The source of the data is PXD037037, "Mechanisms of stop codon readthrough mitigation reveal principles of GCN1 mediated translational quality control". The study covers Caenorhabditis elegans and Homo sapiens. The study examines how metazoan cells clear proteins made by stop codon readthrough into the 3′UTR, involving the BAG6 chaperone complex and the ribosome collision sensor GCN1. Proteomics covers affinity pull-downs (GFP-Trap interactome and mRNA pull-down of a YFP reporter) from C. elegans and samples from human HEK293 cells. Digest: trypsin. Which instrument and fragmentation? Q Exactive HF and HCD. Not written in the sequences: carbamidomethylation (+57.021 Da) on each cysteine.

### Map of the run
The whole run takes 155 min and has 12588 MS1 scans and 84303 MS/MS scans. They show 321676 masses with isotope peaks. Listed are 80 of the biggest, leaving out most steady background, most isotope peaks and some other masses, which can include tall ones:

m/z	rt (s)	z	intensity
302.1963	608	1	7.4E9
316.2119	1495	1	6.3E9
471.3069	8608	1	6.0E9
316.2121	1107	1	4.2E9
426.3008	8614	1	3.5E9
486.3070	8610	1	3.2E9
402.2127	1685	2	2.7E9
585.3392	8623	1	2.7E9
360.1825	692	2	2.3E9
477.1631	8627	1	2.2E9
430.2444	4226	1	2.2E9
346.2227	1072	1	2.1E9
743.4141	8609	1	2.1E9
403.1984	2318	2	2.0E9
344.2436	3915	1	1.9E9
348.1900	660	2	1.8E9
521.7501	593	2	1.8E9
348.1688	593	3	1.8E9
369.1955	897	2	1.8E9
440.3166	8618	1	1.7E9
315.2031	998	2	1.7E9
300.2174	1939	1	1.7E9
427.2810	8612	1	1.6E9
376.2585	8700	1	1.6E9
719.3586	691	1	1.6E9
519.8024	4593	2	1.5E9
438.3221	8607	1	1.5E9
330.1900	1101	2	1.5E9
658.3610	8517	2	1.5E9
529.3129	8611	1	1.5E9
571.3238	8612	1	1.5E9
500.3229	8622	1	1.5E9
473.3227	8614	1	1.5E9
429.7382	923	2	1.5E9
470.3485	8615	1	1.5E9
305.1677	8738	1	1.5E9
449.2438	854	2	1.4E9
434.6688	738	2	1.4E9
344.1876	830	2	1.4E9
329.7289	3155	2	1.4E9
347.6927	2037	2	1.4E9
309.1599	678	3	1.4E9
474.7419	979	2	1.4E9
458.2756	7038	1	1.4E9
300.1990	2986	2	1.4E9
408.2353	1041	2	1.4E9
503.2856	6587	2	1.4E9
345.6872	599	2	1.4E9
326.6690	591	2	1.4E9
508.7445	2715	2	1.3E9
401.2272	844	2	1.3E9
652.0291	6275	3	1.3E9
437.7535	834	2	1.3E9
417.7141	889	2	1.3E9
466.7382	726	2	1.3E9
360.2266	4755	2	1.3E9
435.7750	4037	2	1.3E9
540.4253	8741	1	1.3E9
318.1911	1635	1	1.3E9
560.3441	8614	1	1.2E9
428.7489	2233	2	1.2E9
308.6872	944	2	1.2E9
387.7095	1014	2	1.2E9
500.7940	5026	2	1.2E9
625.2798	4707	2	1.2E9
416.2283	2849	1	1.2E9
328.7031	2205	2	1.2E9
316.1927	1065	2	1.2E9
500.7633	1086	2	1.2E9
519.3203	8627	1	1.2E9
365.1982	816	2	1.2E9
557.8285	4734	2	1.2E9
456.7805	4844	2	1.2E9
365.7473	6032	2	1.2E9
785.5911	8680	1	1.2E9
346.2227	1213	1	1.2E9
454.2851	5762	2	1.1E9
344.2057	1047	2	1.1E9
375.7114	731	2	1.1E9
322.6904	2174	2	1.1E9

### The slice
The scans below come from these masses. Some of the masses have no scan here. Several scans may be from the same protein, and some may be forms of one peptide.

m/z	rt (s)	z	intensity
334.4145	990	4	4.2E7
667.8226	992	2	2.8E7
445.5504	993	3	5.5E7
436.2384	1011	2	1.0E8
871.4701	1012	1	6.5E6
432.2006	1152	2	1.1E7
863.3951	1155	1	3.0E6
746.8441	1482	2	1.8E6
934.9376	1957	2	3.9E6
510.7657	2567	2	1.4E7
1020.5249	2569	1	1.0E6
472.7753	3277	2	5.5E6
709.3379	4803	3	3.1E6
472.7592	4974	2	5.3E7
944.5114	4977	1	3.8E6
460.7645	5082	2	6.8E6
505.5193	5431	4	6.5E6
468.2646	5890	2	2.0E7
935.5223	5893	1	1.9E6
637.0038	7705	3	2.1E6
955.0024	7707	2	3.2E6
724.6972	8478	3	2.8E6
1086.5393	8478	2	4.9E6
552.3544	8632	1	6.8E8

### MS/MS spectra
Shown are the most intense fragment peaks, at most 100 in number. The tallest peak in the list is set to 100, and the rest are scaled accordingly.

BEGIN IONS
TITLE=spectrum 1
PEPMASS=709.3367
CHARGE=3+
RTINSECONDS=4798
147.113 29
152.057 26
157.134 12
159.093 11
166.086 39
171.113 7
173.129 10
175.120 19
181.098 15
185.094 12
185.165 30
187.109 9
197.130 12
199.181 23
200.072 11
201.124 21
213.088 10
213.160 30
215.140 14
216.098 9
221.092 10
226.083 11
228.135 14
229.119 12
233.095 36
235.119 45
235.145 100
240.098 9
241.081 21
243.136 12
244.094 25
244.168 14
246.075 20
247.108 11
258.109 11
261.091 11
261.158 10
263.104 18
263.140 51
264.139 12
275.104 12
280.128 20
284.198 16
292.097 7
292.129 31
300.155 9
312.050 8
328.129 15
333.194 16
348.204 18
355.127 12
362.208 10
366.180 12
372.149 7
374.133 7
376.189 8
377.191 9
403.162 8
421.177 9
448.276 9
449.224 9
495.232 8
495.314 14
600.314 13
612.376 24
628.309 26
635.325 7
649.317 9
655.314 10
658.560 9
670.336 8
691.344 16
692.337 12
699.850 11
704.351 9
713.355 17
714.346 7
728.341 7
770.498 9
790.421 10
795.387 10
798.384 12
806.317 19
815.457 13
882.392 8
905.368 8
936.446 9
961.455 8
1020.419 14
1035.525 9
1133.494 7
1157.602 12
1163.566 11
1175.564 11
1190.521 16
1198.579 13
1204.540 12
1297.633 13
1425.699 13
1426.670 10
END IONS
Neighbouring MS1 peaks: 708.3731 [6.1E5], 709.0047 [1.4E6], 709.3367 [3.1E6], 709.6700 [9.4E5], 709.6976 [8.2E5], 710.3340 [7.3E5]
Proposed peptide: YVVEHPKDETVQYQENF picked at isotope +1 [0.99]
Protein: Protein F37C4.5 (CELE_ZK1055.7, O76449)
Assignments: y1 at 166.086 | a2 at 235.145 | y2-NH3 at 263.104 | b2 at 263.140 | y2 at 280.128 | b3 at 362.208 | internal-QEN at 372.149 | a5 at 600.314 | b5 at 628.309 | b11 2+ at 649.317 | internal-PKDETV at 670.336 | b12-H2O 2+ at 704.351 | b12 2+ at 713.355 | y14 2+ at 882.392 | b10 at 1198.579 | b11 at 1297.633 | b12 at 1425.699

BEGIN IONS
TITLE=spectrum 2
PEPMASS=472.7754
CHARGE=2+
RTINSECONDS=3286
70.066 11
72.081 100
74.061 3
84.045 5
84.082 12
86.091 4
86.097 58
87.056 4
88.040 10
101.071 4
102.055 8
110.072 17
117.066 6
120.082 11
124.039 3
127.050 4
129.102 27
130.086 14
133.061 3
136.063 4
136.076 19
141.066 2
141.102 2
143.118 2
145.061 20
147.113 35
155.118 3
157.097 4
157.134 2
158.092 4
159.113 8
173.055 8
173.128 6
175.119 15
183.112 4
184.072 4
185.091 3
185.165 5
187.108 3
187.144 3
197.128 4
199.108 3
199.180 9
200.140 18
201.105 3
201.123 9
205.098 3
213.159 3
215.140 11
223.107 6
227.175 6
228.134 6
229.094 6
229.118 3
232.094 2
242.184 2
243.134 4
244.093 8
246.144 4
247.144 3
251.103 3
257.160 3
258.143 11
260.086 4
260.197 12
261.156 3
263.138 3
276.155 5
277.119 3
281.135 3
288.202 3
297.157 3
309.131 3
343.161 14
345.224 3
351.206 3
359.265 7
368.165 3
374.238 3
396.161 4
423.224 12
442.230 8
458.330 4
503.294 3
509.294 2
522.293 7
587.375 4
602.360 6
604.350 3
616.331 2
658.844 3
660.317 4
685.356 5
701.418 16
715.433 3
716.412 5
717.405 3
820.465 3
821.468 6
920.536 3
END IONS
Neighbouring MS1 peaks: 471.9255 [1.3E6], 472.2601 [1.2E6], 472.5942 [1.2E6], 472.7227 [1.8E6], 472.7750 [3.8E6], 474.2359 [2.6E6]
Proposed peptide: SGVNEVVLK [0.99]
Protein: Protein F37C4.5 (CELE_ZK1055.7, O76449)
Assignments: immonium V at 72.081 | immonium E-H2O at 84.045 | immonium K-NH3 at 84.082 | immonium L/I at 86.097 | immonium N at 87.056 | immonium E at 102.055 | a2 at 117.066 | b2-H2O at 127.050 | y1-H2O at 129.102 | y1-NH3 at 130.086 | b2 at 145.061 | y1 at 147.113 | y2-H2O at 242.184 | y2 at 260.197 | internal-VNE at 343.161 | y3 at 359.265 | internal-VNEV at 442.230 | y4 at 458.330 | y5 at 587.375 | b7 at 685.356 | y6 at 701.418

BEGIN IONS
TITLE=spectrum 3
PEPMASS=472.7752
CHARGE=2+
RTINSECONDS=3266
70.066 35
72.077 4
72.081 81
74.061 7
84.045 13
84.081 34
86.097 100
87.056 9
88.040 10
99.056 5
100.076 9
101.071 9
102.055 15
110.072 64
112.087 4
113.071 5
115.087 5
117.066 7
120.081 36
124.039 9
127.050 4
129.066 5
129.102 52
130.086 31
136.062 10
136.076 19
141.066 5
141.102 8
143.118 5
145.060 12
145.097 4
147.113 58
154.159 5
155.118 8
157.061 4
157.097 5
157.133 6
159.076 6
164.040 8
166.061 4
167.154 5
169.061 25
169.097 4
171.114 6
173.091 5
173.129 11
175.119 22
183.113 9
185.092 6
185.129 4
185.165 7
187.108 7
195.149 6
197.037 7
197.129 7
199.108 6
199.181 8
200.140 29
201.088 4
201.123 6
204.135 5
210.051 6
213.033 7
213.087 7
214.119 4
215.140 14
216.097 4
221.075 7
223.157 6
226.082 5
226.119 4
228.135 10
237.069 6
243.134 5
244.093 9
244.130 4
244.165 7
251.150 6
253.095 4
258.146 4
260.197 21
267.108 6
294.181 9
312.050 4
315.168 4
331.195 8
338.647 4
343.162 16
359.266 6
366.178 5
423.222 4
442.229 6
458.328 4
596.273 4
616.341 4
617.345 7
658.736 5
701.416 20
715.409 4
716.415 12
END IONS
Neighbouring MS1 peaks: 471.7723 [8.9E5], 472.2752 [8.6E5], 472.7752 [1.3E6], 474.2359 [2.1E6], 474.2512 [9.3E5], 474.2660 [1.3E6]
The same precursor as scan 2 and at about the same time. The peaks in common include that scan's b2, y1, y2, y3, y4 and y6.
Proposed peptide: SGVNEVVLK [0.99]
Protein: Protein F37C4.5 (CELE_ZK1055.7, O76449)
Assignments: immonium V at 72.081 | immonium E-H2O at 84.045 | immonium K-NH3 at 84.081 | immonium L/I at 86.097 | immonium N at 87.056 | immonium E at 102.055 | a2 at 117.066 | b2-H2O at 127.050 | y1-H2O at 129.102 | y1-NH3 at 130.086 | b2 at 145.060 | y1 at 147.113 | b3-H2O at 226.119 | b3 at 244.130 | y2 at 260.197 | internal-VNE at 343.162 | y3 at 359.266 | internal-VNEV at 442.229 | y4 at 458.328 | y6 at 701.416

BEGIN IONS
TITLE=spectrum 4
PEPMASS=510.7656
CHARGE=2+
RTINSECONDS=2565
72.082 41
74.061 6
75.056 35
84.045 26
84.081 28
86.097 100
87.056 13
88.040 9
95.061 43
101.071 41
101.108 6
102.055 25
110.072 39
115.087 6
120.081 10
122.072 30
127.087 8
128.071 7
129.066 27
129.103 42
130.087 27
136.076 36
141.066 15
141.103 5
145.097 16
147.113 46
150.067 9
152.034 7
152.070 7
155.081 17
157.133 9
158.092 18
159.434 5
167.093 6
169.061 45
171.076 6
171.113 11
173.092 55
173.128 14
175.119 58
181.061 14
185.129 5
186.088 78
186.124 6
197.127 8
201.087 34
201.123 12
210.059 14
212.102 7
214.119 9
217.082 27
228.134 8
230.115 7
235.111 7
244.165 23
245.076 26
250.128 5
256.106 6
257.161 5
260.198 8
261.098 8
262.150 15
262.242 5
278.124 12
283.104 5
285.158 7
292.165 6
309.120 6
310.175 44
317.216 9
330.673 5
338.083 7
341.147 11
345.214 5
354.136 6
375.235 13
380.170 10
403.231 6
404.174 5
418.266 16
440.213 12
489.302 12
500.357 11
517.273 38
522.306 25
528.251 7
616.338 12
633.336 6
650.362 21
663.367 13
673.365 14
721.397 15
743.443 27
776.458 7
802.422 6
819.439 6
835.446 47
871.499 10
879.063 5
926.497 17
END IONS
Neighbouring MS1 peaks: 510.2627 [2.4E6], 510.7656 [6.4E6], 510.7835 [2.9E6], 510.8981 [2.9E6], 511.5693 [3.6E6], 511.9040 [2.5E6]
Proposed peptide: GQNAQFLSR [0.99]
Protein: MARVEL domain-containing protein (sph-1, O44511)
Assignments: immonium Q-NH3 at 84.045 | immonium L/I at 86.097 | immonium N at 87.056 | immonium Q at 101.071 | immonium F at 120.081 | a2 at 158.092 | b2-NH3 at 169.061 | y1 at 175.119 | b2 at 186.088 | y2 at 262.150 | b3-NH3 at 283.104 | b4-NH3 at 354.136 | y3 at 375.235 | y4 at 522.306 | y5-NH3 at 633.336 | y5 at 650.362 | y6 at 721.397 | y7 at 835.446

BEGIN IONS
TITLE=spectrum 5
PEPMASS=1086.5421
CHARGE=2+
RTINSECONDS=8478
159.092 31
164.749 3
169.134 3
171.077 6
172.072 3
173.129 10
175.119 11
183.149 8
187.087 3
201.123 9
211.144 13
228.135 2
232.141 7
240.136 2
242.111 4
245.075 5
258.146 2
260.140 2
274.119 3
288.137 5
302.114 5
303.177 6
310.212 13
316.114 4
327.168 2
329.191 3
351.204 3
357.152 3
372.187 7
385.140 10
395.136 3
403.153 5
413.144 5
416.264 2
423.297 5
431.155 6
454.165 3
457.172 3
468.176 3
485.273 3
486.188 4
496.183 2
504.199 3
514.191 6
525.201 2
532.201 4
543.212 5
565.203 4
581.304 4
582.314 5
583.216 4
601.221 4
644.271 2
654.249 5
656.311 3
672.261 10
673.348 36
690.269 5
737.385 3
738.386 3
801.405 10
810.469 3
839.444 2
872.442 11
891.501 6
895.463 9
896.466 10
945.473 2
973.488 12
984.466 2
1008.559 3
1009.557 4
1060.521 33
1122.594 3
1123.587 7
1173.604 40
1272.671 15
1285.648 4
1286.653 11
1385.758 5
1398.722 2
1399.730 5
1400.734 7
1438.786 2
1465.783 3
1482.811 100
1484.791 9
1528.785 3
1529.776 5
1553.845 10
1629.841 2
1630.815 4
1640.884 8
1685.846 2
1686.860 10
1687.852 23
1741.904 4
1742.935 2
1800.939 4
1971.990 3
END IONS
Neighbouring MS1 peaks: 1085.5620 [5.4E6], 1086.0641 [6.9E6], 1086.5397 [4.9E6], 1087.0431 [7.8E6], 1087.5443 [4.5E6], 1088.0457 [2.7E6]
Proposed peptide: EDWTSAPLVLSTAQPCLAGR [0.99]
Protein: Protein F37C4.5 (CELE_ZK1055.7, O76449)
Assignments: immonium W at 159.092 | internal-LS-CO at 173.129 | y1 at 175.119 | internal-PL-CO at 183.149 | internal-LS at 201.123 | internal-PL at 211.144 | y2 at 232.141 | b2 at 245.075 | internal-WT-CO at 260.140 | internal-DW-CO at 274.119 | internal-WT at 288.137 | internal-DW at 302.114 | y3 at 303.177 | internal-PLV at 310.212 | b3-H2O at 413.144 | y4 at 416.264 | internal-PLVL at 423.297 | b3 at 431.155 | b4-H2O at 514.191 | b4 at 532.201 | b5-H2O at 601.221 | y6-NH3 at 656.311 | b6-H2O at 672.261 | y6 at 673.348 | b6 at 690.269 | y7 at 801.405 | y8 at 872.442 | y9 at 973.488 | y10 at 1060.521 | y11 at 1173.604 | y12 at 1272.671 | y13 at 1385.758 | y14-NH3 at 1465.783 | y14 at 1482.811 | y15 at 1553.845 | y16 at 1640.884 | y17 at 1741.904

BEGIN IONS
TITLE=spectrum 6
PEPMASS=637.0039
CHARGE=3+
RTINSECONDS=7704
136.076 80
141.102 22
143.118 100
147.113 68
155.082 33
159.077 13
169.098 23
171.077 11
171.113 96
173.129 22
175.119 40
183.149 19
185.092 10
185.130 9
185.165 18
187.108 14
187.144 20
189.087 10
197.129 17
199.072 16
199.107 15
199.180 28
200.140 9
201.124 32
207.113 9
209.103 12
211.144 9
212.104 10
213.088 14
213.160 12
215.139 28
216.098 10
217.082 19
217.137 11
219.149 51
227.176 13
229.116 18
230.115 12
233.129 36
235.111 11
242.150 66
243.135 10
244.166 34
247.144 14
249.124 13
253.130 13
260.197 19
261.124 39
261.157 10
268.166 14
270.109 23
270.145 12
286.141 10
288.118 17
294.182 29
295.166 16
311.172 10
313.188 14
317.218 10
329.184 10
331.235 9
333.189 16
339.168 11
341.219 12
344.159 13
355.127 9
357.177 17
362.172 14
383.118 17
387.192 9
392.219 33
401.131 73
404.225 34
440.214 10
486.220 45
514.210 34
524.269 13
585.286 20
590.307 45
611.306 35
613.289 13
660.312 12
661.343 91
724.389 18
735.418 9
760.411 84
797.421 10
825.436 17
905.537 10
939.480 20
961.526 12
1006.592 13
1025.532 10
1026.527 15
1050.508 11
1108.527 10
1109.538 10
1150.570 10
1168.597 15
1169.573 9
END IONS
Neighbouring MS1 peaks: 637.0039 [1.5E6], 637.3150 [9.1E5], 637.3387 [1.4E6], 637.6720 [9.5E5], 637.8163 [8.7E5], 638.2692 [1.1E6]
Proposed peptide: AVAVASEITQNTLSTEFK [0.99]
Protein: Protein F37C4.5 (CELE_ZK1055.7, O76449)
Assignments: a2 at 143.118 | y1 at 147.113 | b2 at 171.113 | b3 at 242.150 | internal-ASE-H2O at 270.109 | internal-ASE at 288.118 | y2 at 294.182 | internal-NTL-H2O at 311.172 | internal-NTL at 329.184 | b4 at 341.219 | internal-TQN at 344.159 | y4 at 524.269 | y5 at 611.306 | y6 at 724.389 | y7 at 825.436 | y8 at 939.480 | y9-NH3 at 1050.508 | y10-H2O at 1150.570 | y10 at 1168.597

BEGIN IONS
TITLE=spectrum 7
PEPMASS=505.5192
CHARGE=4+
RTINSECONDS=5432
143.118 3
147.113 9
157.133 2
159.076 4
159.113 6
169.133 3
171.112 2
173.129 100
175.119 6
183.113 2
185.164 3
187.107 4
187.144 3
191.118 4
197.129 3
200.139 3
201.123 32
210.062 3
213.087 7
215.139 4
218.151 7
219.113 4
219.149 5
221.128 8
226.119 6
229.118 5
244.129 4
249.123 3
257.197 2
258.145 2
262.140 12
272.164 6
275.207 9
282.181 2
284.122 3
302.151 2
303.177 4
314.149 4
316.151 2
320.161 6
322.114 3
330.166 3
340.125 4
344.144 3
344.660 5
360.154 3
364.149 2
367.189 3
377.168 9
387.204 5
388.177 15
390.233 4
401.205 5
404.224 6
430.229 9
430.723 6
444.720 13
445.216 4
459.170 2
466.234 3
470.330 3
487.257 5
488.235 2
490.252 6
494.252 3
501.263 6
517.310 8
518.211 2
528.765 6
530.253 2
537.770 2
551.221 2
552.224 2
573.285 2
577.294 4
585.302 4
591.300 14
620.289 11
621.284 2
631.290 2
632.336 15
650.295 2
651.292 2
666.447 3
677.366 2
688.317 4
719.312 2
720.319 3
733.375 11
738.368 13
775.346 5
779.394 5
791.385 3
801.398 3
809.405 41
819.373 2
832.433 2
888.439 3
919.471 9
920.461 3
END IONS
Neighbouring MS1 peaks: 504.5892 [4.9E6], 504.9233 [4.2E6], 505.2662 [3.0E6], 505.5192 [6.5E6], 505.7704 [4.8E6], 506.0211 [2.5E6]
Proposed peptide: LSGLGHAHDLVSVIDDDKK [0.99]
Protein: Guanyl-specific ribonuclease pgl-1 (pgl-1, Q9TZQ3)
Assignments: y1 at 147.113 | a2 at 173.129 | b2-H2O at 183.113 | y3-NH3 2+ at 187.107 | b2 at 201.123 | y4-H2O 2+ at 244.129 | y2-H2O at 257.197 | b3 at 258.145 | y2 at 275.207 | internal-IDD at 344.144 | y6 2+ at 367.189 | b8 2+ at 387.204 | y3 at 390.233 | b9 2+ at 444.720 | internal-IDDD at 459.170 | y4-H2O at 487.257 | y4-NH3 at 488.235 | b10 2+ at 501.263 | b12-H2O 2+ at 585.302 | y5 at 620.289 | y6 at 733.375 | y7 at 832.433 | b9 at 888.439 | y8 at 919.471
Probably co-isolated: DSHPNVSVVFPDAK/3 at m/z 504.59, with y2 at 218.151 | b3 at 340.125 | y4 at 430.229 | b5 at 551.221 | y5 at 577.294

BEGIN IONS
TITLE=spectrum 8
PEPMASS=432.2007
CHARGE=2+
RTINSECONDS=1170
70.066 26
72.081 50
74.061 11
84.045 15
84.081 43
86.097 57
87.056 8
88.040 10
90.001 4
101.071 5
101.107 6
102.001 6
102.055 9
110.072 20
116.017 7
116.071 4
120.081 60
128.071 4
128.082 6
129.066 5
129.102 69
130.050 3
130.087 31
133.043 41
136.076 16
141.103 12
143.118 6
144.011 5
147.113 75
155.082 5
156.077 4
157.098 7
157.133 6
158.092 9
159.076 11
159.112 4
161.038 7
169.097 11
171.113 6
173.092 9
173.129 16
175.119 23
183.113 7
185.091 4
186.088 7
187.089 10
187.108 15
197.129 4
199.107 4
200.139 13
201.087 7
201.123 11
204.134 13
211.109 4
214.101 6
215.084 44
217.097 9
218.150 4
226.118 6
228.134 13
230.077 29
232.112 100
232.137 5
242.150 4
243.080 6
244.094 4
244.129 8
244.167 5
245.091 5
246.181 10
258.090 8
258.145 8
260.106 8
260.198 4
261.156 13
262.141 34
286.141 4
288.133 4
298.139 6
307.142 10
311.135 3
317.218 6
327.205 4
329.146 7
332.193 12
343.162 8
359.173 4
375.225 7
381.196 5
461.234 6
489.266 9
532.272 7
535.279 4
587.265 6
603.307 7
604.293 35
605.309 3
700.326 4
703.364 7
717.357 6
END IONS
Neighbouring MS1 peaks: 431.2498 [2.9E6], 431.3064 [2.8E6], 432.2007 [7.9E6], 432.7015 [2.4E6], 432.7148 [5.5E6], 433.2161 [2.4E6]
Proposed peptide: CVDNLDK [0.99]
Protein: Protein F37C4.5 (CELE_ZK1055.7, O76449)
Assignments: immonium V at 72.081 | immonium K-NH3 at 84.081 | immonium L/I at 86.097 | immonium N at 87.056 | immonium D at 88.040 | immonium K at 101.107 | y1-H2O at 129.102 | y1-NH3 at 130.087 | a1 at 133.043 | y1 at 147.113 | a2 at 232.112 | y2-H2O at 244.129 | b2 at 260.106 | y2 at 262.141 | internal-VDN at 329.146 | internal-DNL at 343.162 | y3 at 375.225 | y4 at 489.266 | y5-NH3 at 587.265 | y5 at 604.293 | y6 at 703.364

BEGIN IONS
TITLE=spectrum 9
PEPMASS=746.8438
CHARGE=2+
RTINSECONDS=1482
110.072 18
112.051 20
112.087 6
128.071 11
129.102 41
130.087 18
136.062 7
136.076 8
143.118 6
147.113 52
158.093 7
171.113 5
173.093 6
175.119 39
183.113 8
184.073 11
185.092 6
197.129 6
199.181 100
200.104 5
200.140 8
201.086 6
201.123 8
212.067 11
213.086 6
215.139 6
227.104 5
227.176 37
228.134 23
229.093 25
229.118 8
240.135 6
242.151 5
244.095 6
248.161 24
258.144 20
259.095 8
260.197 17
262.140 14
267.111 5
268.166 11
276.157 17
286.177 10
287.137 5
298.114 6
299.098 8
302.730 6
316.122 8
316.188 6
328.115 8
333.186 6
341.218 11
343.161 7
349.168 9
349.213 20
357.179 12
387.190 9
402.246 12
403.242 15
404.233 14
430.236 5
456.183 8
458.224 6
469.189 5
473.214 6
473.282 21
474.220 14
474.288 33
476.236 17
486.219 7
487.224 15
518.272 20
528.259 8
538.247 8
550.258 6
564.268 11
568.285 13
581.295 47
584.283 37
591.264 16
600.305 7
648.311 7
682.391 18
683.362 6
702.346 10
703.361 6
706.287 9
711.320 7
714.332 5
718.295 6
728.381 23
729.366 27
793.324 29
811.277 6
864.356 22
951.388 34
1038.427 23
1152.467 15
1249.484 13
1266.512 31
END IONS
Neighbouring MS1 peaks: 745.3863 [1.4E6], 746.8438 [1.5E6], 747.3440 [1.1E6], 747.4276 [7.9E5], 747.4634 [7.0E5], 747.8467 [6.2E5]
Proposed peptide: IINNSSASDDAEEK [0.99]
Protein: Cullin-6 (cul-6, Q21346)
Assignments: y1-H2O at 129.102 | y1-NH3 at 130.087 | y1 at 147.113 | a2 at 199.181 | b2 at 227.176 | y2-H2O at 258.144 | y2 at 276.157 | b3 at 341.218 | y3-H2O at 387.190 | y4-H2O at 458.224 | y4 at 476.236 | y5 at 591.264 | y6 at 706.287 | y7 at 793.324 | y8 at 864.356 | y9 at 951.388 | y10 at 1038.427 | y11 at 1152.467 | y12-NH3 at 1249.484 | y12 at 1266.512

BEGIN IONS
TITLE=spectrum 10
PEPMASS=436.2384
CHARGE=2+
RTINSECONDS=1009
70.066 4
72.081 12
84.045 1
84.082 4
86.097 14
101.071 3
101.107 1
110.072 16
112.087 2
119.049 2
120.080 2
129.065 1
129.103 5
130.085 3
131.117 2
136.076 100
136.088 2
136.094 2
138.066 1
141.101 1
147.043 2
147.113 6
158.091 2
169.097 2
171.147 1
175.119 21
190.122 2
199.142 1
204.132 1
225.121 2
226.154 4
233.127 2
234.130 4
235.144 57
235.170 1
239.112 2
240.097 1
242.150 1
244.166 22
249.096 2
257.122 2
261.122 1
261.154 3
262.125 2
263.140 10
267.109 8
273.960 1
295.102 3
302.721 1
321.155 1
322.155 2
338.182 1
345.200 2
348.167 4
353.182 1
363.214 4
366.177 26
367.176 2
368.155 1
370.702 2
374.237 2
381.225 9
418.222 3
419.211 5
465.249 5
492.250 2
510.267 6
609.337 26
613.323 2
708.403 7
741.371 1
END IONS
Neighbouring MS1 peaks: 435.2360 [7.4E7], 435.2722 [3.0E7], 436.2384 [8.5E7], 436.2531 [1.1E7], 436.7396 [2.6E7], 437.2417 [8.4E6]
Proposed peptide: YVVEHPK [0.99]
Protein: Protein F37C4.5 (CELE_ZK1055.7, O76449)
Assignments: immonium P at 70.066 | immonium V at 72.081 | immonium E-H2O at 84.045 | immonium K-NH3 at 84.082 | immonium K at 101.107 | immonium H at 110.072 | y1-H2O at 129.103 | y1-NH3 at 130.085 | immonium Y at 136.076 | y1 at 147.113 | internal-VV-CO at 171.147 | internal-VV at 199.142 | y2-H2O at 226.154 | a2 at 235.144 | internal-EH-CO at 239.112 | y2 at 244.166 | b2 at 263.140 | internal-EH at 267.109 | internal-VEH-H2O at 348.167 | y3-H2O at 363.214 | internal-VEH at 366.177 | y3 at 381.225 | internal-VVEH at 465.249 | y4 at 510.267 | y5 at 609.337 | y6 at 708.403

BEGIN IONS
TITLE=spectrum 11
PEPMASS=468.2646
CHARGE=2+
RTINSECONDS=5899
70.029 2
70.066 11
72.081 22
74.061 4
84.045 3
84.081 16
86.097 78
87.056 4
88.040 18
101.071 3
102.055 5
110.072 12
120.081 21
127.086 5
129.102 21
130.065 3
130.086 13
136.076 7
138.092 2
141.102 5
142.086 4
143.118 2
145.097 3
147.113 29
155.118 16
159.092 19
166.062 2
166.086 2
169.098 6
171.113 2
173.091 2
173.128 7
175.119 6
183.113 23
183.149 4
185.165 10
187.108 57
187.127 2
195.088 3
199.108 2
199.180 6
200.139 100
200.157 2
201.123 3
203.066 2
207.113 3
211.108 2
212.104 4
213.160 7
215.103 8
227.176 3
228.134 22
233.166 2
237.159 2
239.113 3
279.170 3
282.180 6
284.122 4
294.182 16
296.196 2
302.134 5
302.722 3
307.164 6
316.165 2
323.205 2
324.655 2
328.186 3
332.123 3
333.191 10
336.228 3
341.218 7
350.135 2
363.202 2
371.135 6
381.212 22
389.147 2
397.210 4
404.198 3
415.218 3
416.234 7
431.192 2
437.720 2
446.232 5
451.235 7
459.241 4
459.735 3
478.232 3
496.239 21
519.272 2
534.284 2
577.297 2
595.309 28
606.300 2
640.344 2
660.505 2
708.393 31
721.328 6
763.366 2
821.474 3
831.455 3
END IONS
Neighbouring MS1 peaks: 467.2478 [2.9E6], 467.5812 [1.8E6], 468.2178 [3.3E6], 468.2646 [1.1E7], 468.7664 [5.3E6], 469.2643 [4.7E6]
Proposed peptide: NLLVDSFK [0.99]
Protein: Guanyl-specific ribonuclease pgl-1 (pgl-1, Q9TZQ3) (or a close relative)
Assignments: immonium V at 72.081 | immonium K-NH3 at 84.081 | immonium L/I at 86.097 | a1 at 87.056 | immonium D at 88.040 | immonium F at 120.081 | y1-H2O at 129.102 | y1-NH3 at 130.086 | y1 at 147.113 | internal-LV-CO at 185.165 | internal-VD-CO at 187.108 | internal-LL-CO at 199.180 | a2 at 200.139 | internal-DS at 203.066 | b2-NH3 at 211.108 | internal-LV at 213.160 | internal-VD at 215.103 | internal-LL at 227.176 | b2 at 228.134 | internal-VDS-H2O at 284.122 | y2 at 294.182 | internal-VDS at 302.134 | b3-H2O at 323.205 | internal-LVD at 328.186 | internal-DSF-H2O at 332.123 | b3 at 341.218 | internal-DSF at 350.135 | y3-H2O at 363.202 | y3 at 381.212 | internal-LVDS at 415.218 | y4-H2O at 478.232 | y4 at 496.239 | y5-H2O at 577.297 | y5 at 595.309 | y6 at 708.393 | y7 at 821.474

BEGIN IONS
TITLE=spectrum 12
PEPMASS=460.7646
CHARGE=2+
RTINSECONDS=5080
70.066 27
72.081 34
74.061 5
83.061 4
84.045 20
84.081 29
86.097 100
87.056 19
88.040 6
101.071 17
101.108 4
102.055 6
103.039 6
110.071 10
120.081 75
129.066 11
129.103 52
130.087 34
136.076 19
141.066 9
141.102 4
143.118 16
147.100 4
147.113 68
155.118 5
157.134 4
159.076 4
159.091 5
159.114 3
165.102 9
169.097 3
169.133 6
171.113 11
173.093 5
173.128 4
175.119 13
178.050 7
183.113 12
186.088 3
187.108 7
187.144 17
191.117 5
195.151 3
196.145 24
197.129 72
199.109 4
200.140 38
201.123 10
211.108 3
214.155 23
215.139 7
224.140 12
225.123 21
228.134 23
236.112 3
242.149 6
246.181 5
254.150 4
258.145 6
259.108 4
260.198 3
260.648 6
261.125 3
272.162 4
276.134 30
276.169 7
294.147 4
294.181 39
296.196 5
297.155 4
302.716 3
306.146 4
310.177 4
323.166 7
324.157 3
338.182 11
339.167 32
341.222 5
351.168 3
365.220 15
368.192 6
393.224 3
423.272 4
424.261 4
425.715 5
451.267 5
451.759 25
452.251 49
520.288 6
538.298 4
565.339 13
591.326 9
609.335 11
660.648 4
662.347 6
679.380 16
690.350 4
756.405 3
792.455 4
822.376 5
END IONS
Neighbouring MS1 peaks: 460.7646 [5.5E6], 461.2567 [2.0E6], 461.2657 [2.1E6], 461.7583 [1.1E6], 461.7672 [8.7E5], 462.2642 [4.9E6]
Proposed peptide: QLNISAFK [0.99]
Protein: MARVEL domain-containing protein (sph-1, O44511)
Assignments: immonium Q-NH3 at 84.045 | immonium K-NH3 at 84.081 | immonium L/I at 86.097 | immonium N at 87.056 | a1 at 101.071 | immonium K at 101.108 | immonium F at 120.081 | y1-H2O at 129.103 | y1-NH3 at 130.087 | internal-SA-H2O at 141.066 | y1 at 147.113 | internal-SA at 159.076 | internal-IS-CO at 173.128 | internal-IS-H2O at 183.113 | internal-LN-CO at 200.140 | internal-IS at 201.123 | a2 at 214.155 | b2-H2O at 224.140 | b2-NH3 at 225.123 | internal-LN at 228.134 | b2 at 242.149 | internal-ISA-H2O at 254.150 | internal-ISA at 272.162 | y2-H2O at 276.169 | y2 at 294.181 | internal-SAF at 306.146 | b3-H2O at 338.182 | b3-NH3 at 339.167 | internal-LNI at 341.222 | y3 at 365.220 | b4-H2O at 451.267 | p-H2O 2+ at 451.759 | y4 at 452.251 | b5-H2O at 538.298 | y5 at 565.339 | b6-H2O at 609.335 | y6-NH3 at 662.347 | y6 at 679.380 | b7-H2O at 756.405 | y7 at 792.455

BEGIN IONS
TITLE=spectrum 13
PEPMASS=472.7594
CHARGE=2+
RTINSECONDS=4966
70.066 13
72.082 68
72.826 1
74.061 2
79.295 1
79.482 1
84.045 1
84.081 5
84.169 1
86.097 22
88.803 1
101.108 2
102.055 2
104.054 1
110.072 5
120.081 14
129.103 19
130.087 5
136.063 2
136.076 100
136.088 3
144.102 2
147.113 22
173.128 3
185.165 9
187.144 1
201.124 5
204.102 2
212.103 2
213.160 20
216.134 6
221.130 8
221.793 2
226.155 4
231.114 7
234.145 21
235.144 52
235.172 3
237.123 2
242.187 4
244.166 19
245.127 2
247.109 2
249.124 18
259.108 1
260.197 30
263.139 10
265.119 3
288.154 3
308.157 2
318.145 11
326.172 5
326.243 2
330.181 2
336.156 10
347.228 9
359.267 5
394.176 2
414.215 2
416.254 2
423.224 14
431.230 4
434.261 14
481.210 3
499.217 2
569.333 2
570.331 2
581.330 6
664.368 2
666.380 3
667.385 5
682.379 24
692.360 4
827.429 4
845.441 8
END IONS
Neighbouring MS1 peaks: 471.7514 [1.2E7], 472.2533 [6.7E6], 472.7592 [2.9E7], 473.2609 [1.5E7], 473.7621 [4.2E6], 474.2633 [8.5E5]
Proposed peptide: VYTFSLSK [0.99]
Protein: MARVEL domain-containing protein (sph-1, O44511)
Assignments: immonium V at 72.082 | immonium T at 74.061 | immonium K-NH3 at 84.081 | immonium L/I at 86.097 | immonium K at 101.108 | immonium F at 120.081 | y1-H2O at 129.103 | y1-NH3 at 130.087 | immonium Y at 136.076 | y1 at 147.113 | internal-SL-CO at 173.128 | internal-SL at 201.124 | y2-H2O at 216.134 | internal-TF-CO at 221.130 | internal-TF-H2O at 231.114 | y2 at 234.145 | a2 at 235.144 | internal-YT-CO at 237.123 | b2-H2O at 245.127 | internal-YT-H2O at 247.109 | internal-TF at 249.124 | b2 at 263.139 | internal-YT at 265.119 | internal-SLS at 288.154 | internal-TFS-H2O at 318.145 | internal-TFS at 336.156 | y3 at 347.228 | y7-H2O 2+ at 414.215 | y4-H2O at 416.254 | y7 2+ at 423.224 | y4 at 434.261 | internal-YTFS at 499.217 | y5 at 581.330 | y6-H2O at 664.368 | y6 at 682.379 | y7-H2O at 827.429 | y7 at 845.441

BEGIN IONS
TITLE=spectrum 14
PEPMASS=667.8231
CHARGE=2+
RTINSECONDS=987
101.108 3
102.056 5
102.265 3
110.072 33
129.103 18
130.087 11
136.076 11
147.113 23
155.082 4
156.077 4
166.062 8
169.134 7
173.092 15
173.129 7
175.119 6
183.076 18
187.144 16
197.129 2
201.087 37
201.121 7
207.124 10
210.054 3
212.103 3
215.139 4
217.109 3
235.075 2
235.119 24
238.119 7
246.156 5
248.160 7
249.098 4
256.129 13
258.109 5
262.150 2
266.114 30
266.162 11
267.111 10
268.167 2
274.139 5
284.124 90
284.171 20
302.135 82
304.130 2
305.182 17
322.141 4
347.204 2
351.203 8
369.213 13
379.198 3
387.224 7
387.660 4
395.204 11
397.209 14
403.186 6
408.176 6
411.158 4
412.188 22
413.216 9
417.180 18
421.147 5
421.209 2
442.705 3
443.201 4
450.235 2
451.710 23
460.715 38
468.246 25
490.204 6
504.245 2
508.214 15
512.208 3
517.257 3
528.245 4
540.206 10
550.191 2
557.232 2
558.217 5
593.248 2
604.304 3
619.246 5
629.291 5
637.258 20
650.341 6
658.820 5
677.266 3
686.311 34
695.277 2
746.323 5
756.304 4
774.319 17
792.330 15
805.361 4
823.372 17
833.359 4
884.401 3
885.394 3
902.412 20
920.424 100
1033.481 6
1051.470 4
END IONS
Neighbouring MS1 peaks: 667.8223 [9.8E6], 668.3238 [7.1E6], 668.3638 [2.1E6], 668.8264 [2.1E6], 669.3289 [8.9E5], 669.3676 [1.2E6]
Proposed peptide: EATIPHGTDEHK [0.99]
Protein: Protein F37C4.5 (CELE_ZK1055.7, O76449)
Assignments: immonium K at 101.108 | a1 at 102.056 | immonium H at 110.072 | y1-H2O at 129.103 | y1-NH3 at 130.087 | y1 at 147.113 | a2 at 173.092 | b2-H2O at 183.076 | internal-TI-CO at 187.144 | internal-TI-H2O at 197.129 | b2 at 201.087 | internal-PH-CO at 207.124 | internal-TI at 215.139 | internal-PH at 235.119 | internal-EH-H2O at 249.098 | y2-H2O at 266.162 | internal-EH at 267.111 | a3 at 274.139 | b3-H2O at 284.124 | y2 at 284.171 | b3 at 302.135 | y3-H2O at 395.204 | b4-H2O at 397.209 | y7-H2O 2+ at 403.186 | y7 2+ at 412.188 | y3 at 413.216 | y8-H2O 2+ at 451.710 | y8 2+ at 460.715 | internal-PHGTD at 508.214 | y9 2+ at 517.257 | y4 at 528.245 | y5 at 629.291 | internal-PHGTDE at 637.258 | p-H2O 2+ at 658.820 | y6 at 686.311 | y7-H2O at 805.361 | y7 at 823.372 | y8-H2O at 902.412 | y8 at 920.424 | b10 at 1051.470

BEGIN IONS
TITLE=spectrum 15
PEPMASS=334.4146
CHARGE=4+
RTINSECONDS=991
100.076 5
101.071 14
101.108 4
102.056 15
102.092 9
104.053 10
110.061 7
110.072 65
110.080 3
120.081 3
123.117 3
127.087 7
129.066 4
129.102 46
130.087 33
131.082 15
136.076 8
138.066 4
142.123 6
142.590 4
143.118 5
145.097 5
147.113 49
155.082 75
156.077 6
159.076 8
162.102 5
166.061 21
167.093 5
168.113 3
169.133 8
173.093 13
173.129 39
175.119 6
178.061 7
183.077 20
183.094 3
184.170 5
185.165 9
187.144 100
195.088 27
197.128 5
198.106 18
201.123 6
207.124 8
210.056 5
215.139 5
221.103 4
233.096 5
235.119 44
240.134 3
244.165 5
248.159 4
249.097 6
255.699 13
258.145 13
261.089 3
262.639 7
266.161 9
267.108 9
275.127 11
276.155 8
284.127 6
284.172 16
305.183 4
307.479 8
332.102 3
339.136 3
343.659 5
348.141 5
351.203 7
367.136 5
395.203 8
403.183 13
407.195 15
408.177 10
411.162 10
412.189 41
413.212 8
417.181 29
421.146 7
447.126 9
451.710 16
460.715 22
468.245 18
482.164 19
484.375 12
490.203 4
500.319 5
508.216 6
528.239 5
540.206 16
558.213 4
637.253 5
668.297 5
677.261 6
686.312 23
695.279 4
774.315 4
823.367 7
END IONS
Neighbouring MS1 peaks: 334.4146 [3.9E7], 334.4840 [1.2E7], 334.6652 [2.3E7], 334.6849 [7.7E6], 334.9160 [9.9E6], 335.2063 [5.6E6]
The same neutral mass as scan 14, at another charge and at about the same time. The peaks in common include scan 14's y1, y2, y3, y4, y6, y7, y7 2+ and y8 2+.
Proposed peptide: EATIPHGTDEHK [0.99]
Protein: Protein F37C4.5 (CELE_ZK1055.7, O76449)
Assignments: immonium K at 101.108 | a1 at 102.056 | immonium H at 110.072 | y1-H2O at 129.102 | y1-NH3 at 130.087 | y2 2+ at 142.590 | y1 at 147.113 | a2 at 173.093 | b2-H2O at 183.077 | y3-H2O 2+ at 198.106 | y2-H2O at 266.161 | y7 3+ at 275.127 | b3-H2O at 284.127 | y2 at 284.172 | y8 3+ at 307.479 | y6 2+ at 343.659 | y3-H2O at 395.203 | y7-H2O 2+ at 403.183 | internal-HGTD at 411.162 | y7 2+ at 412.189 | y3 at 413.212 | y8-H2O 2+ at 451.710 | y8 2+ at 460.715 | internal-PHGTD at 508.216 | y4 at 528.239 | internal-PHGTDE at 637.253 | y6-H2O at 668.297 | y6 at 686.312 | y7 at 823.367

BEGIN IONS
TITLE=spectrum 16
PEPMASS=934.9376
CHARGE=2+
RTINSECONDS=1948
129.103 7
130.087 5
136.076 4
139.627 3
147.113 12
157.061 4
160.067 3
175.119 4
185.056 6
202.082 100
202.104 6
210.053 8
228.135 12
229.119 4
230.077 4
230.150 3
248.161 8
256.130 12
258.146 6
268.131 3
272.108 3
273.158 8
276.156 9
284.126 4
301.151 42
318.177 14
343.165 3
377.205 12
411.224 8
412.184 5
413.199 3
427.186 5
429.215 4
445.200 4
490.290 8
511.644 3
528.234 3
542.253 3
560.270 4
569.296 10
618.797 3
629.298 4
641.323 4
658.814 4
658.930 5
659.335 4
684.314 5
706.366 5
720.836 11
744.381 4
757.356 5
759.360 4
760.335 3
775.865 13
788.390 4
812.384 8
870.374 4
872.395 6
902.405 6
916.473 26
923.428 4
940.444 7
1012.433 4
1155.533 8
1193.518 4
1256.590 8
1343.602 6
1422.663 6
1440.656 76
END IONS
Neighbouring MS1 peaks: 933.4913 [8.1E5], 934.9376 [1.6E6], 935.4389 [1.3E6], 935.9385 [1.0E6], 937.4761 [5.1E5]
Proposed peptide: SNVQPSTSQQQDSAYTK [0.99]
Protein: Guanyl-specific ribonuclease pgl-1 (pgl-1, Q9TZQ3)
Assignments: y1-H2O at 129.103 | y1-NH3 at 130.087 | immonium Y at 136.076 | y1 at 147.113 | b2-NH3 at 185.056 | b2 at 202.082 | internal-VQ at 228.135 | y2-H2O at 230.150 | y2 at 248.161 | a3 at 273.158 | b3-NH3 at 284.126 | b3 at 301.151 | y3 at 411.224 | b4-NH3 at 412.184 | b4 at 429.215 | y5 at 569.296 | y6 at 684.314 | y13 2+ at 720.836 | y14-H2O 2+ at 775.865 | y7 at 812.384 | y8-NH3 at 923.428 | y8 at 940.444 | y10 at 1155.533 | y11 at 1256.590 | y12 at 1343.602 | y13-H2O at 1422.663 | y13 at 1440.656

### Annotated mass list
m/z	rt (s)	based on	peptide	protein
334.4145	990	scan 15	EATIPHGTDEHK	Protein F37C4.5 (O76449)
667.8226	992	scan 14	EATIPHGTDEHK	Protein F37C4.5 (O76449)
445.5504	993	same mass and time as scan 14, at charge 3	EATIPHGTDEHK	Protein F37C4.5 (O76449)
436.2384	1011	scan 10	YVVEHPK	Protein F37C4.5 (O76449)
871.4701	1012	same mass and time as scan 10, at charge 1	YVVEHPK	Protein F37C4.5 (O76449)
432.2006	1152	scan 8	CVDNLDK	Protein F37C4.5 (O76449)
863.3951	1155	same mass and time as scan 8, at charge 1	CVDNLDK	Protein F37C4.5 (O76449)
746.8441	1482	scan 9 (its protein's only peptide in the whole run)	IINNSSASDDAEEK	cul-6 (rests on one peptide)
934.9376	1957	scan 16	SNVQPSTSQQQDSAYTK	pgl-1
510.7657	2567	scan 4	GQNAQFLSR	sph-1
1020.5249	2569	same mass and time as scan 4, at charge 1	GQNAQFLSR	sph-1
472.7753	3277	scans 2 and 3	SGVNEVVLK	Protein F37C4.5 (O76449)
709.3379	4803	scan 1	YVVEHPKDETVQYQENF picked at isotope +1	Protein F37C4.5 (O76449)
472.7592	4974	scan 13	VYTFSLSK	sph-1
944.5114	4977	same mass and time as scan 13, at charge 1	VYTFSLSK	sph-1
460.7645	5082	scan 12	QLNISAFK	sph-1
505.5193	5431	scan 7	LSGLGHAHDLVSVIDDDKK	pgl-1
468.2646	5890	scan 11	NLLVDSFK	pgl-1 (or a close relative)
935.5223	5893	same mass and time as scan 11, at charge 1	NLLVDSFK	pgl-1 (or a close relative)
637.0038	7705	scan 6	AVAVASEITQNTLSTEFK	Protein F37C4.5 (O76449)
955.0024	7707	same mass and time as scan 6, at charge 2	AVAVASEITQNTLSTEFK	Protein F37C4.5 (O76449)
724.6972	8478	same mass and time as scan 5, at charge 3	EDWTSAPLVLSTAQPCLAGR	Protein F37C4.5 (O76449)
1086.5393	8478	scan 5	EDWTSAPLVLSTAQPCLAGR	Protein F37C4.5 (O76449)
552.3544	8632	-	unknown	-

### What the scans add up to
- Scans 1, 2, 3, 5, 6, 8, 10, 14 and 15: 7 peptides of Protein F37C4.5 (CELE_ZK1055.7, O76449). These scans cover residues 39-47, 115-121, 258-277, 334-351, 355-366 and 554-570 of its 570 residues.
- Scans 4, 12 and 13: 3 peptides of MARVEL domain-containing protein (sph-1, O44511). These scans cover residues 7-14, 61-68 and 175-183 of its 227 residues.
- Scans 7, 11 and 16: 3 peptides of Guanyl-specific ribonuclease pgl-1 (pgl-1, Q9TZQ3). These scans cover residues 99-117, 419-426 and 459-475 of its 730 residues. 1 of the peptides could also come from a close relative.